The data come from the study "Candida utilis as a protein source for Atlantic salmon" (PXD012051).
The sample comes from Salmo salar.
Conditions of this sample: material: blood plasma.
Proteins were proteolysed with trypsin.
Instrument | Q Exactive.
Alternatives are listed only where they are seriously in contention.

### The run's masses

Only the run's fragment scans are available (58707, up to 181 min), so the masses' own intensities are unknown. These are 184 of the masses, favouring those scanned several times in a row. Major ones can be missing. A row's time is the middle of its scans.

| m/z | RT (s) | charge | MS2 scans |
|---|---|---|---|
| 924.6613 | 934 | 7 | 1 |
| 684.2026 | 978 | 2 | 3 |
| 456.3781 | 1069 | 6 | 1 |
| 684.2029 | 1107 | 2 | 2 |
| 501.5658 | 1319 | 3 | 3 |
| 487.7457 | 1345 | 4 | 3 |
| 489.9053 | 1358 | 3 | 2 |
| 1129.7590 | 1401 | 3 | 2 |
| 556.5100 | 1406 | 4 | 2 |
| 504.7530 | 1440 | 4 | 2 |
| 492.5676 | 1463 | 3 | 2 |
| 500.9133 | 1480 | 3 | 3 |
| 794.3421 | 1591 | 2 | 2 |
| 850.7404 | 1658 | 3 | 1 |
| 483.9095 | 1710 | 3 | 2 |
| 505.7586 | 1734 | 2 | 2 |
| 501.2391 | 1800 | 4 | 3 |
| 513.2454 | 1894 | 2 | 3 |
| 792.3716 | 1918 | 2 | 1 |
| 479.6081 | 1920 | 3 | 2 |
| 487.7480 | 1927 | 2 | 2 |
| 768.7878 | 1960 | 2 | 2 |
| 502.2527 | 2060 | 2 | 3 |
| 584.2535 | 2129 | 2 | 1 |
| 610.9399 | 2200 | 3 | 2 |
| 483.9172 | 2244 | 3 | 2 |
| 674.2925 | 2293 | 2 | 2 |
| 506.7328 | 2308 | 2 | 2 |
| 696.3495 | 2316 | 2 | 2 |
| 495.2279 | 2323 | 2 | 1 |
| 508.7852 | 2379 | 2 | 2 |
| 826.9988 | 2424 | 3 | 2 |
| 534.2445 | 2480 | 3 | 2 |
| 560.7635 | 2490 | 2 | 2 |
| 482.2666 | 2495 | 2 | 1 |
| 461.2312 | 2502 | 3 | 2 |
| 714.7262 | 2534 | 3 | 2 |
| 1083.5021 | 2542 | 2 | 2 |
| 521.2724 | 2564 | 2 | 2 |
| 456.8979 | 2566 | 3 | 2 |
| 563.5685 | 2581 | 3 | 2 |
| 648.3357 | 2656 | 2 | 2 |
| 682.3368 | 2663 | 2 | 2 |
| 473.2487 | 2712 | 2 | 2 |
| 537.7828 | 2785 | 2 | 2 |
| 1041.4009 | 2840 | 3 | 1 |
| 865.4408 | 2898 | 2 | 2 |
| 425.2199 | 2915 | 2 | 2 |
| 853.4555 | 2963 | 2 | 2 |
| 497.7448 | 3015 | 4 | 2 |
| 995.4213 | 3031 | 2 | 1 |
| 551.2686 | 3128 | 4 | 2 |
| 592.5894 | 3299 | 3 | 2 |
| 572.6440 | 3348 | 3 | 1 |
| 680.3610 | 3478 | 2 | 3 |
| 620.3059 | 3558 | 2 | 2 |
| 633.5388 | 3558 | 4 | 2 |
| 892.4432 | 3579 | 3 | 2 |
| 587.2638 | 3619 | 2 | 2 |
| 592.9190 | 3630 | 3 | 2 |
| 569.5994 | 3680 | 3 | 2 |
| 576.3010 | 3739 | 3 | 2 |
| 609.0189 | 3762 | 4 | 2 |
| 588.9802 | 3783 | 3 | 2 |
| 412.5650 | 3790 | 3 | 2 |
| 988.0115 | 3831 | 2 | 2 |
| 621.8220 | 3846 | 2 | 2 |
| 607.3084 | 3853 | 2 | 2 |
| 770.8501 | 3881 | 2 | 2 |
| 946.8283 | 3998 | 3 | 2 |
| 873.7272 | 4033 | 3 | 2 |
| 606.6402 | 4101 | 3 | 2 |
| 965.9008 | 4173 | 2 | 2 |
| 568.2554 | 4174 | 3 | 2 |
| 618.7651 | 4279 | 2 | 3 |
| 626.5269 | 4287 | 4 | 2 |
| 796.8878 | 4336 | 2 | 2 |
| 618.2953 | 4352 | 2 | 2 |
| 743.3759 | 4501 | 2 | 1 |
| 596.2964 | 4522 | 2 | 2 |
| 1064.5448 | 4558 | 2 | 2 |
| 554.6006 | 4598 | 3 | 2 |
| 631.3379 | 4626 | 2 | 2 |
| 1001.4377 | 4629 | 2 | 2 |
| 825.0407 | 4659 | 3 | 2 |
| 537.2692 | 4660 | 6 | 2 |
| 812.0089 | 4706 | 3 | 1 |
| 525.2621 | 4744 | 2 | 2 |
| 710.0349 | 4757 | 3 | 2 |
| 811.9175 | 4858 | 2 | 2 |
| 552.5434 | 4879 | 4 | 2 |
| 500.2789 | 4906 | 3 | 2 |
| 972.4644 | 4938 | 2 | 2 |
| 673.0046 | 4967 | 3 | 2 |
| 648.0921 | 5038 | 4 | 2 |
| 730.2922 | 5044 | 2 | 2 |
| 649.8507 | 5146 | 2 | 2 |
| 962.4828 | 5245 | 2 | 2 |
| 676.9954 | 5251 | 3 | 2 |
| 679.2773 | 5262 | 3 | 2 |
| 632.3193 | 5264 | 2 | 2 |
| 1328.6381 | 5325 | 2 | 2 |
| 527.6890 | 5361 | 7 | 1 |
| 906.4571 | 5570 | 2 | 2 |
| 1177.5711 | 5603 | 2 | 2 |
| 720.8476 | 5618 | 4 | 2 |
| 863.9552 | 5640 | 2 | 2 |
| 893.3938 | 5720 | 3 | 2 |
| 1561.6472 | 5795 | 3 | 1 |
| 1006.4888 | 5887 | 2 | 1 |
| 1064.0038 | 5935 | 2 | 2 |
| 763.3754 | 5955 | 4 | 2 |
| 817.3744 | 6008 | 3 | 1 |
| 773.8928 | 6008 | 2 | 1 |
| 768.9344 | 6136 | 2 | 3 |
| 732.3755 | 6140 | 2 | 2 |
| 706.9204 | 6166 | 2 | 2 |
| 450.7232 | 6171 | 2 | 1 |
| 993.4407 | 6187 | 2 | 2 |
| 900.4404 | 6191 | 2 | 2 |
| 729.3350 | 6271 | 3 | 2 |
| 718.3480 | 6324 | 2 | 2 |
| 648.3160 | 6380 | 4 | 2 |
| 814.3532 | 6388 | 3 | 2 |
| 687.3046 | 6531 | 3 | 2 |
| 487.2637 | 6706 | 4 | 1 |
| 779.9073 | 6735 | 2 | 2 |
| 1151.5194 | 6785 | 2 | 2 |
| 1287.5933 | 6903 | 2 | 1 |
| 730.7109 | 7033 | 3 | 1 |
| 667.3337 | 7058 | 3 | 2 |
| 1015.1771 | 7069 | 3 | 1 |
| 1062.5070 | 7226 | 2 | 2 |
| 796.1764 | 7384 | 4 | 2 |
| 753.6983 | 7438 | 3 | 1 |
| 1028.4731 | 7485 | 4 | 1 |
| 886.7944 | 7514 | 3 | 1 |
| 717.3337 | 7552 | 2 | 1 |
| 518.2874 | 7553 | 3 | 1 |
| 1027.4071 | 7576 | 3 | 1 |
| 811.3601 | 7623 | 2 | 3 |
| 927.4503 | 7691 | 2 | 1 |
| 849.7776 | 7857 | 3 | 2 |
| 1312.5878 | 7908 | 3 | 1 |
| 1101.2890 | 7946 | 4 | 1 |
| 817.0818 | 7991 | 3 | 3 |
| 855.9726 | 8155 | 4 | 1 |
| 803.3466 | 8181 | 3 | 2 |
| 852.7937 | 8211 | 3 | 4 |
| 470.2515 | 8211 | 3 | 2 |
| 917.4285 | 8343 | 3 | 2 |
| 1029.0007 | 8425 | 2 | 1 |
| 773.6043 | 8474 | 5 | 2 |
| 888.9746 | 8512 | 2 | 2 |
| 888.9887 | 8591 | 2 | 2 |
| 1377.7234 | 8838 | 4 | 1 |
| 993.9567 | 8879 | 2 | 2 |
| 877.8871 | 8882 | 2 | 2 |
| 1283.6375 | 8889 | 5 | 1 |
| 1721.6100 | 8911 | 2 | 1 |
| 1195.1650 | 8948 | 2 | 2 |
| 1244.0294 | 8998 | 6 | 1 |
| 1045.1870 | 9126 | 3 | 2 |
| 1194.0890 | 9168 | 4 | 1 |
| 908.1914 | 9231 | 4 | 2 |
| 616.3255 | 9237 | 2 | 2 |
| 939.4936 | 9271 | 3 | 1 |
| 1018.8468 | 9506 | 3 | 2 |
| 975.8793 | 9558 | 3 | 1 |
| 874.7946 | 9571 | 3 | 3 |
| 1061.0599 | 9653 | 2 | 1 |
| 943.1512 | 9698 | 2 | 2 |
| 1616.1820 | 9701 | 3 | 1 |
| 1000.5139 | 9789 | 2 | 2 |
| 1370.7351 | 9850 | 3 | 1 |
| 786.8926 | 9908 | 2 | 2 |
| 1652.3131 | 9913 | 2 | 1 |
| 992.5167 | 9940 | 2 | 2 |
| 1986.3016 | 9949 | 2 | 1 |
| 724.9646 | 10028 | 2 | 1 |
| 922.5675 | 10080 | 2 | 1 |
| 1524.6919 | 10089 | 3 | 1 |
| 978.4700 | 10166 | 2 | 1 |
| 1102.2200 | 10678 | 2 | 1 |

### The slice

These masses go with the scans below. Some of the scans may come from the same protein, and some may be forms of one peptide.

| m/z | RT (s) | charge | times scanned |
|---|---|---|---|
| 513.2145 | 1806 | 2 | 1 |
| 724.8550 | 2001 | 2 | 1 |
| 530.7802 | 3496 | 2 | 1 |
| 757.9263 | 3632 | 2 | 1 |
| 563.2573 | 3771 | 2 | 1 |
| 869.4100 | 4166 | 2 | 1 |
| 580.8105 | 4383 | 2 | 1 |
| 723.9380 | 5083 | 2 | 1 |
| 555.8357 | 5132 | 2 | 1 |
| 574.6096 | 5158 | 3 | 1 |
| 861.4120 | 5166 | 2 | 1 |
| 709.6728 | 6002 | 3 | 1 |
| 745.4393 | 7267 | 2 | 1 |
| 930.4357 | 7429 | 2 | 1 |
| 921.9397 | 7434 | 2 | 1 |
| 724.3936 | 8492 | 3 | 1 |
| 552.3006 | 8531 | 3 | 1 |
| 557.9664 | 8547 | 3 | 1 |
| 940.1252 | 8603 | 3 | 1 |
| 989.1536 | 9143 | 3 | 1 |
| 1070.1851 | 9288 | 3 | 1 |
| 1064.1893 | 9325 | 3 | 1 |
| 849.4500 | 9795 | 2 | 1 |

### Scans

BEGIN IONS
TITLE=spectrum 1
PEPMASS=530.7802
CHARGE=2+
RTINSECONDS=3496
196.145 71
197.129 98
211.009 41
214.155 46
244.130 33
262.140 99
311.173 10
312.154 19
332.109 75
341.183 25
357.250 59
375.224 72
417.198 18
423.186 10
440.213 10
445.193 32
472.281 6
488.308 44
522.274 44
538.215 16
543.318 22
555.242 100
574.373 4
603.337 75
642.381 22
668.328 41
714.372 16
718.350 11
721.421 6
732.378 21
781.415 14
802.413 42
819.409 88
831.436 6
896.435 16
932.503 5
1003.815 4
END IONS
Potential peptides:
#1 QLSEDILDK - 0.99
Source protein: Apolipoprotein B-100 (LOC106571178, A0A1S3M854)
Ions assigned: 214.155 [a2] | 244.130 [y2-H2O] | 262.140 [y2] | 311.173 [b3-H2O] | 312.154 [b3-NH3] | 332.109 [int SED] | 375.224 [y3] | 440.213 [b4-H2O] | 445.193 [int LSED] | 488.308 [y4] | 555.242 [b5-H2O] | 603.337 [y5] | 668.328 [b6-H2O] | 714.372 [y6-H2O] | 732.378 [y6] | 781.415 [b7-H2O] | 819.409 [y7] | 896.435 [b8-H2O] | 932.503 [y8]

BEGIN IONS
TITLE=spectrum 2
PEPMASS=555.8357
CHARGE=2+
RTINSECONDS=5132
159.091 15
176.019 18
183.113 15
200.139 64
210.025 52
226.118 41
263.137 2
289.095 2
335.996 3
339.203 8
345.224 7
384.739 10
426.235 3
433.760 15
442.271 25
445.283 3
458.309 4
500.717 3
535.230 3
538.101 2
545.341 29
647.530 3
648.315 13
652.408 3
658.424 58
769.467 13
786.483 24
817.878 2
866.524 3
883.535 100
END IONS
Potential peptides:
#1 NIPQLSLIGR - 0.99
Source protein: Apolipoprotein B-100 (LOC106571178, A0A1S3M854)
Ions assigned: 200.139 [a2] | 226.118 [int PQ] | 339.203 [int IPQ] | 345.224 [y3] | 384.739 [y7-H2O(2+)] | 426.235 [int PQLS] | 433.760 [y8-NH3(2+)] | 442.271 [y8(2+)] | 458.309 [y4] | 545.341 [y5] | 658.424 [y6] | 786.483 [y7] | 883.535 [y8]

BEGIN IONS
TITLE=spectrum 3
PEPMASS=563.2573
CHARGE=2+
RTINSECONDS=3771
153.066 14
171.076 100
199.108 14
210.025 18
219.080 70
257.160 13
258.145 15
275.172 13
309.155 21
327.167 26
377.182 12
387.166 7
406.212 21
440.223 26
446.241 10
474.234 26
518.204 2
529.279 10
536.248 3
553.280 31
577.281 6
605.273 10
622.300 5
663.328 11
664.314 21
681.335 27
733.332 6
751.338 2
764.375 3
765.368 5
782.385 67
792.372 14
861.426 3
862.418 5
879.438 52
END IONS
Potential peptides:
#1 DMPTQFMQK - 0.99
Source protein: Apolipoprotein B-100 (LOC106571178, A0A1S3M854)
Ions assigned: 199.108 [int PT] | 219.080 [a2] | 257.160 [y2-H2O] | 258.145 [y2-NH3] | 275.172 [y2] | 309.155 [int PTQ-H2O] | 327.167 [int PTQ] | 377.182 [int TQF] | 406.212 [y3] | 440.223 [y7(2+)] | 474.234 [int PTQF] | 553.280 [y4] | 605.273 [int PTQFM] | 664.314 [y5-NH3] | 681.335 [y5] | 733.332 [int PTQFMQ] | 764.375 [y6-H2O] | 782.385 [y6] | 861.426 [y7-H2O] | 862.418 [y7-NH3] | 879.438 [y7]

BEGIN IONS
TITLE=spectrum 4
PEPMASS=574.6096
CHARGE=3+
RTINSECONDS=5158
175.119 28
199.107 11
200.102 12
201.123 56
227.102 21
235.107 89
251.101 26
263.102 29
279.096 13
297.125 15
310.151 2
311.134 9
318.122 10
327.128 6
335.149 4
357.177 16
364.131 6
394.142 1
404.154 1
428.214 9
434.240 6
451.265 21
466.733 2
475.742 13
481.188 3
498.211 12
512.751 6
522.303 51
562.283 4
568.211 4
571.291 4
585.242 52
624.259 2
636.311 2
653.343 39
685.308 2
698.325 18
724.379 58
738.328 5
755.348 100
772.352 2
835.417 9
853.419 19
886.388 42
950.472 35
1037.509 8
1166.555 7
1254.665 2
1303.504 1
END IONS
Potential peptides:
#1 DLQAQESPEAMAYLR - 0.99
Source protein: Apolipoprotein B-100 (LOC106571178, A0A1S3M854)
Ions assigned: 175.119 [y1] | 199.107 [int PE-CO] | 200.102 [int QA] | 201.123 [a2] | 227.102 [int PE] | 235.107 [int AY] | 357.177 [b3] | 428.214 [b4] | 434.240 [y3-NH3] | 451.265 [y3] | 466.733 [y8-H2O(2+)] | 475.742 [y8(2+)] | 522.303 [y4] | 636.311 [y5-NH3] | 653.343 [y5] | 685.308 [b6] | 724.379 [y6] | 772.352 [b7] | 835.417 [y7-H2O] | 853.419 [y7] | 950.472 [y8] | 1037.509 [y9] | 1166.555 [y10]
Looks chimeric with: DFMGLSYC(cam)R/2 at m/z 574.75, with 263.102 [b2] | 335.149 [y2] | 394.142 [b3] | 498.211 [y3] | 585.242 [y4] | 698.325 [y5] | 755.348 [y6] | 886.388 [y7]

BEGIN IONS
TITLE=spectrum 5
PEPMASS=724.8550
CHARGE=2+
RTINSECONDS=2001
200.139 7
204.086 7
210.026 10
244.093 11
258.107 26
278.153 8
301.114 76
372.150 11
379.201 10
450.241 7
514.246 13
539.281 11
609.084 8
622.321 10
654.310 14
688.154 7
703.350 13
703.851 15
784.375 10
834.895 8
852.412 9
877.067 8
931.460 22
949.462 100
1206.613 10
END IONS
Potential peptides:
#1 (carb)-AEGAKPTEATATMK - 0.90
Source protein: Apolipoprotein B-100 (LOC106571178, A0A1S3M854)
Ions assigned: 200.139 [int AK] | 244.093 [b2] | 258.107 [int EGA] | 278.153 [y2] | 301.114 [b3] | 372.150 [b4] | 379.201 [y3] | 450.241 [y4] | 539.281 [y10(2+)] | 622.321 [y6] | 852.412 [y8] | 931.460 [y9-H2O] | 949.462 [y9]

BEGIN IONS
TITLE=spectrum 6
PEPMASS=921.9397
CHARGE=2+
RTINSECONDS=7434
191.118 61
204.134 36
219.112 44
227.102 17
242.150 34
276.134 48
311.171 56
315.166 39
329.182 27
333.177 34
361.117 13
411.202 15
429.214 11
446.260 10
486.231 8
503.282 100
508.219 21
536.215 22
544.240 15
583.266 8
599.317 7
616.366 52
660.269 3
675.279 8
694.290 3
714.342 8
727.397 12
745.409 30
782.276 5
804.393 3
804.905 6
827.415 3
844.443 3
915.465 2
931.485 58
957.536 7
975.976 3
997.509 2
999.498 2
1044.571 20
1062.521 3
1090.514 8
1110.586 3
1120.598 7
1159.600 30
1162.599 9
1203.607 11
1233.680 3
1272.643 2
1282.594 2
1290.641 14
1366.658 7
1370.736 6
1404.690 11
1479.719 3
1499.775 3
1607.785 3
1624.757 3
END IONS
Potential peptides:
#1 AFGYNMDIWEIGIEGK - 0.99
Source protein: Apolipoprotein B-100 (LOC106571178, A0A1S3M854)
Ions assigned: 191.118 [a2] | 204.134 [y2] | 219.112 [b2] | 276.134 [b3] | 315.166 [y3-H2O] | 333.177 [y3] | 361.117 [int NMD] | 411.202 [int IWE-H2O] | 429.214 [int IWE] | 446.260 [y4] | 486.231 [int WEIG] | 503.282 [y5] | 536.215 [b5-NH3] | 544.240 [int DIWE] | 616.366 [y6] | 727.397 [y7-H2O] | 745.409 [y7] | 782.276 [b7-NH3] | 931.485 [y8] | 1044.571 [y9] | 1159.600 [y10] | 1290.641 [y11] | 1404.690 [y12] | 1624.757 [y14]

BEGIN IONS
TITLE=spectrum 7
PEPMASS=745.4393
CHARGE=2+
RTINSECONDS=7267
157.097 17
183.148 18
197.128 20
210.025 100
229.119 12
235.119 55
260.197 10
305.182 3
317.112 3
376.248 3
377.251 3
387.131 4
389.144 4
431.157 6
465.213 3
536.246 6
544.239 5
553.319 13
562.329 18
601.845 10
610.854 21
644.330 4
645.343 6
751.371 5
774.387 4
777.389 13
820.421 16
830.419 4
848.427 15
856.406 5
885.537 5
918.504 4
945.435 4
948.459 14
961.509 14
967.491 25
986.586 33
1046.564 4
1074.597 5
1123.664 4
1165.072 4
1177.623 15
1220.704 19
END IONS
Potential peptides:
#1 (carb)-LIPHTEALQALLK - 0.85
#2 other - 0.15
Source protein: Apolipoprotein B-100 (LOC106571178, A0A1S3M854)
Ions assigned: 157.097 [b1] | 260.197 [y2] | 465.213 [int PHTE] | 536.246 [int PHTEA] | 553.319 [y10-H2O(2+)] | 562.329 [y10(2+)] | 601.845 [y11-H2O(2+)] | 610.854 [y11(2+)] | 885.537 [y8] | 918.504 [b8] | 986.586 [y9] | 1046.564 [b9] | 1220.704 [y11]

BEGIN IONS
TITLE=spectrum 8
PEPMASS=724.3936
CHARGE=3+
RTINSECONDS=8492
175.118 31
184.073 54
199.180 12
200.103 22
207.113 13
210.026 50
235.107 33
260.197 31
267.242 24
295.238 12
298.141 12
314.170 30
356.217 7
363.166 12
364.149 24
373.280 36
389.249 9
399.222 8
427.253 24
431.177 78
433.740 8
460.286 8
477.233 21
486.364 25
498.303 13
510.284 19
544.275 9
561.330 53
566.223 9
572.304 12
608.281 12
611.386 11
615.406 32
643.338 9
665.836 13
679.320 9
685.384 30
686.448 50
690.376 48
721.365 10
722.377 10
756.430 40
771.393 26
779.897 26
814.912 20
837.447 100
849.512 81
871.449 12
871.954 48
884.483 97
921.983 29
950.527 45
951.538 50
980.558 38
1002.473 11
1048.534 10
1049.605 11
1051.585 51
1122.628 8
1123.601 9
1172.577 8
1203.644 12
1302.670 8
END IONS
Potential peptides:
#1 GSELKGIAQYAAMYAEILLK as its M+2 isotope - 0.99
Source protein: Apolipoprotein B-100 (LOC106571178, A0A1S3M854)
Ions assigned: 260.197 [y2] | 314.170 [int AEI] | 356.217 [int EIL] | 363.166 [int AQY] | 364.149 [int YAE] | 373.280 [y3] | 427.253 [int AEIL] | 433.740 [b9-H2O(2+)] | 477.233 [int YAEI] | 486.364 [y4] | 572.304 [b6] | 615.406 [y5] | 643.338 [y11(2+)] | 685.384 [b7] | 686.448 [y6] | 756.430 [b8] | 849.512 [y7] | 884.483 [b9] | 980.558 [y8] | 1051.585 [y9] | 1122.628 [y10] | 1172.577 [b12-NH3] | 1302.670 [b13-H2O]

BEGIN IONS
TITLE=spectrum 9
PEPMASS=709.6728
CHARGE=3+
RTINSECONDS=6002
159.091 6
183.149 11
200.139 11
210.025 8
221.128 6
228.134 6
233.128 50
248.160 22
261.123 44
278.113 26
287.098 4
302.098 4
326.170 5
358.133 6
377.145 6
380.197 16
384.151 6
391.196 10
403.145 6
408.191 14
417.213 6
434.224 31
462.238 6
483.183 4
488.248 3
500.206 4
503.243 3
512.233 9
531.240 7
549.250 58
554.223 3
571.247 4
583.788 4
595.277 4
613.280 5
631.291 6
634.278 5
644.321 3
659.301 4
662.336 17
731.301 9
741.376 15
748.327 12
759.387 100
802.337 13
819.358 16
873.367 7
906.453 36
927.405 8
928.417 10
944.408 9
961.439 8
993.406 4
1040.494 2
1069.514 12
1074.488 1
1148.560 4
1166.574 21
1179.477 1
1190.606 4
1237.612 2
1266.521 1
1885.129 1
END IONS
Potential peptides:
#1 YNLAGDNAAAPYFPLN(deam)GETK - 0.99
Source protein: Apolipoprotein B-100 (LOC106571178, A0A1S3M854)
Ions assigned: 200.139 [int NL-CO] | 228.134 [int NL] | 233.128 [int PY-CO] | 248.160 [y2] | 261.123 [int PY] | 278.113 [b2] | 287.098 [int GDN] | 302.098 [int N(deam)GE] | 326.170 [int PLN(deam)] | 358.133 [int AGDN] | 380.197 [y7(2+)] | 391.196 [b3] | 403.145 [int N(deam)GET] | 408.191 [int PYF] | 434.224 [y4] | 462.238 [b4] | 512.233 [int PLN(deam)GE] | 531.240 [y5-H2O] | 549.250 [y5] | 583.788 [y10(2+)] | 613.280 [int PLN(deam)GET] | 634.278 [b6] | 644.321 [y6-H2O] | 662.336 [y6] | 731.301 [b7-NH3] | 741.376 [y7-H2O] | 748.327 [b7] | 759.387 [y7] | 802.337 [b8-NH3] | 819.358 [b8] | 873.367 [b9-NH3] | 906.453 [y8] | 944.408 [b10-NH3] | 961.439 [b10] | 1069.514 [y9] | 1148.560 [y10-H2O] | 1166.574 [y10] | 1237.612 [y11]

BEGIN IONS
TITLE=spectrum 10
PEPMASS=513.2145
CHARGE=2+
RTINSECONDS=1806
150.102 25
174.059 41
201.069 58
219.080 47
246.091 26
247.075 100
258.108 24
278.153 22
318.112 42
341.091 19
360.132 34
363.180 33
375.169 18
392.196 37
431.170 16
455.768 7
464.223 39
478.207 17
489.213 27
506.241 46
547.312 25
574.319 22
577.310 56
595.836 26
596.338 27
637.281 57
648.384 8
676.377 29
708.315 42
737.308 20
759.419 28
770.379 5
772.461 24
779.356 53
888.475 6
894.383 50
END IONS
Potential peptides:
#1 MDAAMNNMK - 0.99
Source protein: Apolipoprotein B-100 (LOC106571178, A0A1S3M854)
Ions assigned: 219.080 [a2] | 246.091 [int MN] | 247.075 [b2] | 258.108 [int DAA] | 278.153 [y2] | 318.112 [b3] | 360.132 [int MNN] | 375.169 [y3-NH3] | 392.196 [y3] | 431.170 [int AMNN] | 489.213 [y4-NH3] | 506.241 [y4] | 637.281 [y5] | 708.315 [y6] | 779.356 [y7] | 894.383 [y8]

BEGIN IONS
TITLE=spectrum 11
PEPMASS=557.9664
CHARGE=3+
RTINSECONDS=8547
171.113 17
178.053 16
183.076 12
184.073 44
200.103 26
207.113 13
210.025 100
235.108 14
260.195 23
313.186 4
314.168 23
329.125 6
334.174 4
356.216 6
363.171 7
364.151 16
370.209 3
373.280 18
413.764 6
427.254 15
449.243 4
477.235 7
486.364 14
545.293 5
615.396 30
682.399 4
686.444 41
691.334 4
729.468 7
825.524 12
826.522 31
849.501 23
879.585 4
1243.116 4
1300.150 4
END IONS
Potential peptides:
#1 GIAQYAAM(ox)YAEILLK as its M+1 isotope - 0.99
Source protein: Apolipoprotein B-100 (LOC106571178, A0A1S3M854)
Ions assigned: 171.113 [b2] | 260.195 [y2] | 313.186 [int IAQ] | 314.168 [int AEI] | 356.216 [int EIL] | 364.151 [int YAE] | 370.209 [b4] | 373.280 [y3] | 427.254 [int AEIL] | 477.235 [int YAEI] | 486.364 [y4] | 615.396 [y5] | 686.444 [y6] | 849.501 [y7]

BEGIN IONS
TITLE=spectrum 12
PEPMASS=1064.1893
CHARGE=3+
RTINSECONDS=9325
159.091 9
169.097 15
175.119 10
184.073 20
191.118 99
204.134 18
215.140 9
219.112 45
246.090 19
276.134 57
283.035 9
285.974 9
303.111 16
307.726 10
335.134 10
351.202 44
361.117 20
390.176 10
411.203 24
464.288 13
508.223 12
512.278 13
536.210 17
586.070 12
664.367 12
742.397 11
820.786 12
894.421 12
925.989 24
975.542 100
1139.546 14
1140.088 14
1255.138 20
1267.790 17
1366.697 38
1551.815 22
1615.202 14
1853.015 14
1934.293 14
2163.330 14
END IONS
Compared with scan 6, this peptide measures about 1347.68 Da heavier. Shared peaks include scan 6's b2, b3 and y2.
Potential peptides:
#1 AFGYNMDIWEIGIEGKDFEPTIEALFGK - 0.90
Source protein: Apolipoprotein B-100 (LOC106571178, A0A1S3M854)
Ions assigned: 159.091 [immonium W] | 191.118 [a2] | 204.134 [y2] | 215.140 [int TI] | 219.112 [b2] | 246.090 [int NM] | 276.134 [b3] | 335.134 [int GYN] | 351.202 [y3] | 361.117 [int NMD] | 464.288 [y4] | 536.210 [b5-NH3] | 664.367 [y6] | 925.989 [y17(2+)] | 975.542 [y9] | 1140.088 [y20(2+)] | 1366.697 [y12] | 1551.815 [y14]

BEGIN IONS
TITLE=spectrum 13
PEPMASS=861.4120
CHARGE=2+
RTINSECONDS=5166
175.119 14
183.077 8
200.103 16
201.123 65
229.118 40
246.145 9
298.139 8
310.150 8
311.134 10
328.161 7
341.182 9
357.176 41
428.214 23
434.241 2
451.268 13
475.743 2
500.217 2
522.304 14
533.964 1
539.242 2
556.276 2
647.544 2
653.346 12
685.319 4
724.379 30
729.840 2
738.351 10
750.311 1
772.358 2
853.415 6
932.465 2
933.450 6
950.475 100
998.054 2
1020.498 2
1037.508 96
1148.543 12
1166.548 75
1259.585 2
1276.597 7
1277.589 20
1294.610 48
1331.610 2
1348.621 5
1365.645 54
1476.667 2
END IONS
Same neutral mass as scan 4, in a different charge state and at about the same time. Recurring here: scan 4's y4, y5, y6, y7, y8, y8(2+), y9 and y10.
Potential peptides:
#1 DLQAQESPEAMAYLR - 0.99
Source protein: Apolipoprotein B-100 (LOC106571178, A0A1S3M854)
Ions assigned: 175.119 [y1] | 200.103 [int QA] | 201.123 [a2] | 229.118 [b2] | 298.139 [int PEA] | 328.161 [int QAQ] | 357.176 [b3] | 428.214 [b4] | 434.241 [y3-NH3] | 451.268 [y3] | 475.743 [y8(2+)] | 500.217 [int PEAMA] | 522.304 [y4] | 539.242 [b5-NH3] | 556.276 [b5] | 653.346 [y5] | 685.319 [b6] | 724.379 [y6] | 738.351 [y13-H2O(2+)] | 853.415 [y7] | 932.465 [y8-H2O] | 933.450 [y8-NH3] | 950.475 [y8] | 1037.508 [y9] | 1148.543 [y10-H2O] | 1166.548 [y10] | 1276.597 [y11-H2O] | 1277.589 [y11-NH3] | 1294.610 [y11] | 1348.621 [y12-NH3] | 1365.645 [y12] | 1476.667 [y13-NH3]

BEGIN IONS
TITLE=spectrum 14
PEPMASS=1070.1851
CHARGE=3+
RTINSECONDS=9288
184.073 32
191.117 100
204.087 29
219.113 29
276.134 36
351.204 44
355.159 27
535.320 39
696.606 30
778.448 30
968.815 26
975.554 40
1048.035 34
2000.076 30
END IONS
Potential peptides:
#1 AFGYNM(ox)DIWEIGIEGKDFEPTIEALFGK as its M+2 isotope - 0.45
#2 AFGYNMDIW(ox)EIGIEGKDFEPTIEALFGK as its M+2 isotope - 0.05
#3 other - 0.50
The fragments leave the site open.
Source protein: Apolipoprotein B-100 (LOC106571178, A0A1S3M854), if the peptide is right
Ions assigned (best match): 191.117 [a2] | 219.113 [b2] | 276.134 [b3] | 351.204 [y3] | 535.320 [y5] | 975.554 [y9]

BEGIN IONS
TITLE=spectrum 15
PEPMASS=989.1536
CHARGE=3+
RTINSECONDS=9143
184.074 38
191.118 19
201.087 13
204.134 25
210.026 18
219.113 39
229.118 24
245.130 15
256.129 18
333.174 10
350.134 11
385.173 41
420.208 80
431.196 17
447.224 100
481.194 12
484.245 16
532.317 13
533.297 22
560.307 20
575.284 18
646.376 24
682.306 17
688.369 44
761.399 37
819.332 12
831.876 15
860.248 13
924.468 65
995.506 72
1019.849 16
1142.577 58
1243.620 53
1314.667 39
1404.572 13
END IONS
Potential peptides:
#1 FALDIQPTGEVSEYTATFAYDLLSEGK - 0.99
Source protein: Apolipoprotein B-100 (LOC106571178, A0A1S3M854)
Ions assigned: 191.118 [a2] | 204.134 [y2] | 219.113 [b2] | 229.118 [int LD] | 256.129 [int PTG] | 333.174 [y3] | 350.134 [int AYD] | 385.173 [int PTGE] | 420.208 [y4] | 447.224 [b4] | 481.194 [int SEYT] | 532.317 [a5] | 533.297 [y5] | 560.307 [b5] | 646.376 [y6] | 688.369 [b6] | 761.399 [y7] | 924.468 [y8] | 995.506 [y9] | 1142.577 [y10] | 1243.620 [y11] | 1314.667 [y12]

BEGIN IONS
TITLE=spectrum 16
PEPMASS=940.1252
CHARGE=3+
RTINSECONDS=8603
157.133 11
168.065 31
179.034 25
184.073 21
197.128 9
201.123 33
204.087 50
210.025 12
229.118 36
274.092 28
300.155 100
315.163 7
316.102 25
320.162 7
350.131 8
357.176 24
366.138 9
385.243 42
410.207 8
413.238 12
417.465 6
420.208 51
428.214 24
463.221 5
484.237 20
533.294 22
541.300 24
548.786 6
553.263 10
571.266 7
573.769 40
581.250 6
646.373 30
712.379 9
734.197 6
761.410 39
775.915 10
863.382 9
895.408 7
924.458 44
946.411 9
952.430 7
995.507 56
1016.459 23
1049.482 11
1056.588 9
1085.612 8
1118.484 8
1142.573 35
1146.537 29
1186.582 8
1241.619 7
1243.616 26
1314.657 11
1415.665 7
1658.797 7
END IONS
Against scan 15, the neutral mass is about 147.09 Da lighter. The peaks in common include scan 15's y5, y6, y7, y8, y9, y10, y11 and y12.
Potential peptides:
#1 ALDIQPTGEVSEYTATFAYDLLSEGK - 0.90
Source protein: Apolipoprotein B-100 (LOC106571178, A0A1S3M854)
Ions assigned: 157.133 [a2] | 201.123 [int LS] | 229.118 [int LD] | 300.155 [b3] | 315.163 [y3-H2O] | 320.162 [int ATF] | 357.176 [int DIQ] | 385.243 [a4] | 413.238 [b4] | 420.208 [y4] | 463.221 [int AYDL] | 484.237 [int PTGEV] | 533.294 [y5] | 541.300 [b5] | 646.373 [y6] | 761.410 [y7] | 924.458 [y8] | 995.507 [y9] | 1142.573 [y10] | 1243.616 [y11] | 1314.657 [y12] | 1658.797 [b16-H2O]

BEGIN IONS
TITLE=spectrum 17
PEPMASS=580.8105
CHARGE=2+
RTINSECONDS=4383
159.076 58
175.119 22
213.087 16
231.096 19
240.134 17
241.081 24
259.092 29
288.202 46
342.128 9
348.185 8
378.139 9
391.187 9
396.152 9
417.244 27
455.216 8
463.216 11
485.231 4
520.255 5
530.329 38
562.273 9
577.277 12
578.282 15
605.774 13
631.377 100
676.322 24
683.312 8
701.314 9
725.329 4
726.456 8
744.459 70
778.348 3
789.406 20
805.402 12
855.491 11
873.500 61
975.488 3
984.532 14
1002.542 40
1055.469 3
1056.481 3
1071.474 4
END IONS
Potential peptides:
#1 SAEELTLELR - 0.99
Source protein: Apolipoprotein B-100 (LOC106571178, A0A1S3M854)
Ions assigned: 159.076 [b2] | 175.119 [y1] | 231.096 [int EE-CO] | 241.081 [int EE-H2O] | 259.092 [int EE] | 288.202 [y2] | 417.244 [y3] | 530.329 [y4] | 631.377 [y5] | 726.456 [y6-H2O] | 744.459 [y6] | 855.491 [y7-H2O] | 873.500 [y7] | 984.532 [y8-H2O] | 1002.542 [y8]

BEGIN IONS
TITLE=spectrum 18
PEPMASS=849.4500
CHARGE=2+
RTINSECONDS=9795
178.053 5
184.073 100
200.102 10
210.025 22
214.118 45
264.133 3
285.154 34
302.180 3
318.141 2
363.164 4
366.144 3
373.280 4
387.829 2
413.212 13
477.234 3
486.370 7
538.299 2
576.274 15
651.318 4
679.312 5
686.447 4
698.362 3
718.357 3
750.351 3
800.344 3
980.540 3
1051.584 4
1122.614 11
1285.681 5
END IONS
Potential peptides:
#1 (carb)-GIAQYAAMYAEILLK - 0.90
Source protein: Apolipoprotein B-100 (LOC106571178, A0A1S3M854)
Ions assigned: 200.102 [int AQ] | 214.118 [b2] | 285.154 [b3] | 363.164 [int AQY] | 373.280 [y3] | 413.212 [b4] | 477.234 [int YAEI] | 486.370 [y4] | 576.274 [b5] | 686.447 [y6] | 698.362 [y12-H2O(2+)] | 718.357 [b7] | 980.540 [y8] | 1051.584 [y9] | 1122.614 [y10] | 1285.681 [y11]

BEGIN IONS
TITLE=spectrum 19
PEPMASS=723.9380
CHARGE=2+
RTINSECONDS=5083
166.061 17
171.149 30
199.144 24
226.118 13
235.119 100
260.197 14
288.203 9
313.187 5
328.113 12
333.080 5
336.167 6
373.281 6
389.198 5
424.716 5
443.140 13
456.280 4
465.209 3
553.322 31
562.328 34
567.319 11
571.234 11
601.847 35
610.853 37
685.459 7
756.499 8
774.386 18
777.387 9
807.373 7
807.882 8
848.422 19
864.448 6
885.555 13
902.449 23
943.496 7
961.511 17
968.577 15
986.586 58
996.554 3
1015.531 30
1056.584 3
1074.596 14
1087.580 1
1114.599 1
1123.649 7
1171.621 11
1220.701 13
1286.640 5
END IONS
Compared with scan 7, the neutral mass is about 43.00 Da lighter. Shared peaks include scan 7's y2, y9, y11 and y11(2+).
Potential peptides:
#1 LIPHTEALQALLK - 0.99
Source protein: Apolipoprotein B-100 (LOC106571178, A0A1S3M854)
Ions assigned: 235.119 [int PH] | 260.197 [y2] | 313.187 [int ALQ] | 336.167 [int PHT] | 373.281 [y3] | 465.209 [int PHTE] | 553.322 [y10-H2O(2+)] | 601.847 [y11-H2O(2+)] | 610.853 [y11(2+)] | 685.459 [y6] | 756.499 [y7] | 968.577 [y9-H2O] | 986.586 [y9] | 1056.584 [b10-H2O] | 1074.596 [b10] | 1123.649 [y10] | 1220.701 [y11]
Looks chimeric with: VVVSGLPDDDGVIQYGHELR/3 at m/z 723.37, with 199.144 [b2] | 288.203 [y2] | 774.386 [y6] | 902.449 [y7] | 1015.531 [y8] | 1114.599 [y9] | 1171.621 [y10]

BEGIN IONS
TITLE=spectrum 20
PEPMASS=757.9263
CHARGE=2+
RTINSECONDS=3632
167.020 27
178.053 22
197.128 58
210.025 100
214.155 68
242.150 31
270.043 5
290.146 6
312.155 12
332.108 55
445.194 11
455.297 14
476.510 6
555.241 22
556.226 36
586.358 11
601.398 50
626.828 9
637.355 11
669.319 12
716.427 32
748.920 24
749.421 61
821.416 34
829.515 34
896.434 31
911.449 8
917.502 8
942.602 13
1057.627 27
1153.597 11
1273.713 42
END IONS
Against scan 1, the neutral mass is about 454.29 Da heavier. Shifted by that mass: scan 1's y2 to 716.427 (y6 here), y3 to 829.515 (y7 here), y4 to 942.602 (y8 here), y5 to 1057.627 (y9 here), y7 to 1273.713 (y11 here).
Potential peptides:
#1 QLSEDILDKQVVK - 0.99
Source protein: Apolipoprotein B-100 (LOC106571178, A0A1S3M854)
Ions assigned: 214.155 [a2] | 242.150 [b2] | 312.155 [b3-NH3] | 332.108 [int SED] | 445.194 [int LSED] | 455.297 [y4-H2O] | 555.241 [b5-H2O] | 556.226 [b5-NH3] | 601.398 [y5] | 626.828 [b11-NH3(2+)] | 637.355 [y11(2+)] | 669.319 [b6-NH3] | 716.427 [y6] | 748.920 [precursor-H2O(2+)] | 749.421 [precursor-NH3(2+)] | 829.515 [y7] | 896.434 [b8-H2O] | 942.602 [y8] | 1057.627 [y9] | 1273.713 [y11]

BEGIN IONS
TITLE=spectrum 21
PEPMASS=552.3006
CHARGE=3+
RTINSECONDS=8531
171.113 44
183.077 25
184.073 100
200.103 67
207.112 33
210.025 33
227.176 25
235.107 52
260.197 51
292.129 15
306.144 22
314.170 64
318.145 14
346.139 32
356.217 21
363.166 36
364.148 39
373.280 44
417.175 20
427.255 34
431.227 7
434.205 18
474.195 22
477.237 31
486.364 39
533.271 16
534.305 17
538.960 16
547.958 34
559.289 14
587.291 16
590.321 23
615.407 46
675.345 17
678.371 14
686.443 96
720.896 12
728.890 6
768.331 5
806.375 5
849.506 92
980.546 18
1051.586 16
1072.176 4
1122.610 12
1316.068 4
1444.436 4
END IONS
Compared with scan 18, this peptide measures about 43.01 Da lighter. Shared peaks include scan 18's y3, y4, y6, y8 and y9. Moved by the same mass: scan 18's b2 to 171.113, b5 to 533.271, b7 to 675.345.
Potential peptides:
#1 GIAQYAAMYAEILLK - 0.99
Source protein: Apolipoprotein B-100 (LOC106571178, A0A1S3M854)
Ions assigned: 171.113 [b2] | 260.197 [y2] | 306.144 [int YAA] | 314.170 [int AEI] | 346.139 [int YAE-H2O] | 356.217 [int EIL] | 363.166 [int AQY] | 364.148 [int YAE] | 373.280 [y3] | 427.255 [int AEIL] | 434.205 [int AQYA] | 477.237 [int YAEI] | 486.364 [y4] | 533.271 [b5] | 615.407 [y5] | 675.345 [b7] | 686.443 [y6] | 849.506 [y7] | 980.546 [y8] | 1051.586 [y9]

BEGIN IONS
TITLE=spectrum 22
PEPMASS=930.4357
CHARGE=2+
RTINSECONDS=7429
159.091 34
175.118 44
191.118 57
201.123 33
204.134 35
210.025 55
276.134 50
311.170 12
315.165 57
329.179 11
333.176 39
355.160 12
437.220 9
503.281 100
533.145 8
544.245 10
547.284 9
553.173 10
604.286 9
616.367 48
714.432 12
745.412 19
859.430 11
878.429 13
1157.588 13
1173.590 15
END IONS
Potential peptides:
#1 AFGYNM(ox)DIWEIGIEGK as its M+1 isotope - 0.75
#2 AFGYN(deam)M(ox)DIWEIGIEGK - 0.10
#3 other - 0.15
A deamidated peptide is hard to tell from a heavier isotope of the unmodified one.
Source protein: Apolipoprotein B-100 (LOC106571178, A0A1S3M854)
Ions assigned (best match): 159.091 [immonium W] | 191.118 [a2] | 204.134 [y2] | 276.134 [b3] | 315.165 [y3-H2O] | 333.176 [y3] | 503.281 [y5] | 616.367 [y6] | 745.412 [y7]

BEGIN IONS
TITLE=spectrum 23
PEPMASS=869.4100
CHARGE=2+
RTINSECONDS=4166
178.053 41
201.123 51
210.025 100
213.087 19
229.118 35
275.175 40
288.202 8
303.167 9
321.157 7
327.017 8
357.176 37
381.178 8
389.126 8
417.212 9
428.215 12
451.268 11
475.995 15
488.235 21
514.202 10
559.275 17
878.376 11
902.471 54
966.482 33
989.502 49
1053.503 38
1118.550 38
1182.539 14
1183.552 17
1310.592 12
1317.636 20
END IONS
Relative to scan 13, this peptide measures about 16.00 Da heavier. Shared peaks include scan 13's b2, b3, b4 and y3. Moved by the same mass: that scan's y8 to 966.482, y9 to 1053.503, y10 to 1182.539, y11 to 1310.592.
Potential peptides:
#1 DLQAQESPEAM(ox)AYLR - 0.99
Source protein: Apolipoprotein B-100 (LOC106571178, A0A1S3M854)
Ions assigned: 201.123 [a2] | 229.118 [b2] | 288.202 [y2] | 357.176 [b3] | 428.215 [b4] | 451.268 [y3] | 902.471 [y8-CH4SO] | 966.482 [y8] | 989.502 [y9-CH4SO] | 1053.503 [y9] | 1118.550 [y10-CH4SO] | 1182.539 [y10] | 1183.552 [y10 iso1] | 1310.592 [y11] | 1317.636 [y12-CH4SO]

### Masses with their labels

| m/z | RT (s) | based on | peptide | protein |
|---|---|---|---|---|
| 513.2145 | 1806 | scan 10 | MDAAMNNMK | Apolipoprotein B-100 (A0A1S3M854) |
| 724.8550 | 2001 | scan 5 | (carb)-AEGAKPTEATATMK | Apolipoprotein B-100 (A0A1S3M854) |
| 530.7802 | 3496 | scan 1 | QLSEDILDK | Apolipoprotein B-100 (A0A1S3M854) |
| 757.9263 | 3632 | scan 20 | QLSEDILDKQVVK | Apolipoprotein B-100 (A0A1S3M854) |
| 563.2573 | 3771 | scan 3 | DMPTQFMQK | Apolipoprotein B-100 (A0A1S3M854) |
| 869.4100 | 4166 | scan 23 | DLQAQESPEAM(ox)AYLR | Apolipoprotein B-100 (A0A1S3M854) |
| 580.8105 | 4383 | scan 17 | SAEELTLELR | Apolipoprotein B-100 (A0A1S3M854) |
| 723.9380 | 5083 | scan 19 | LIPHTEALQALLK | Apolipoprotein B-100 (A0A1S3M854) |
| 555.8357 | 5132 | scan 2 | NIPQLSLIGR | Apolipoprotein B-100 (A0A1S3M854) |
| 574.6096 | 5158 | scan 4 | DLQAQESPEAMAYLR | Apolipoprotein B-100 (A0A1S3M854) |
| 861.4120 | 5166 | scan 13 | DLQAQESPEAMAYLR | Apolipoprotein B-100 (A0A1S3M854) |
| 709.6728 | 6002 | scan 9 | YNLAGDNAAAPYFPLN(deam)GETK | Apolipoprotein B-100 (A0A1S3M854) |
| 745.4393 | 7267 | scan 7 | (carb)-LIPHTEALQALLK | Apolipoprotein B-100 (A0A1S3M854) |
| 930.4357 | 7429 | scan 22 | AFGYNM(ox)DIWEIGIEGK as its M+1 isotope (uncertain) | Apolipoprotein B-100 (A0A1S3M854) |
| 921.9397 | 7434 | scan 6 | AFGYNMDIWEIGIEGK | Apolipoprotein B-100 (A0A1S3M854) |
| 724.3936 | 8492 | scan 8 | GSELKGIAQYAAMYAEILLK as its M+2 isotope | Apolipoprotein B-100 (A0A1S3M854) |
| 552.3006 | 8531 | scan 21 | GIAQYAAMYAEILLK | Apolipoprotein B-100 (A0A1S3M854) |
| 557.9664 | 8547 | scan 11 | GIAQYAAM(ox)YAEILLK as its M+1 isotope | Apolipoprotein B-100 (A0A1S3M854) |
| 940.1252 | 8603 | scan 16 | ALDIQPTGEVSEYTATFAYDLLSEGK | Apolipoprotein B-100 (A0A1S3M854) |
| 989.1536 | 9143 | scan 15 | FALDIQPTGEVSEYTATFAYDLLSEGK | Apolipoprotein B-100 (A0A1S3M854) |
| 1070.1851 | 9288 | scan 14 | AFGYNM(ox)DIWEIGIEGKDFEPTIEALFGK as its M+2 isotope (only a guess) | Apolipoprotein B-100 (A0A1S3M854), if the peptide is right |
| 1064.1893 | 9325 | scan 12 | AFGYNMDIWEIGIEGKDFEPTIEALFGK | Apolipoprotein B-100 (A0A1S3M854) |
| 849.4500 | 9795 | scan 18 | (carb)-GIAQYAAMYAEILLK | Apolipoprotein B-100 (A0A1S3M854) |

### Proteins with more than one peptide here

- Scans 1, 2, 3, 4, 5, 6, 7, 8, 9, 10, 11, 12, 13, 15, 16, 17, 18, 19, 20, 21, 22 and 23: 16 peptides of Apolipoprotein B-100 (LOC106571178, A0A1S3M854). These scans cover residues 640-648, 675-702, 761-775, 786-814, 977-1023, 1038-1051, 1094-1103, 1135-1144 and 1182-1207 of its 3313 residues. Scan 14 may belong here too.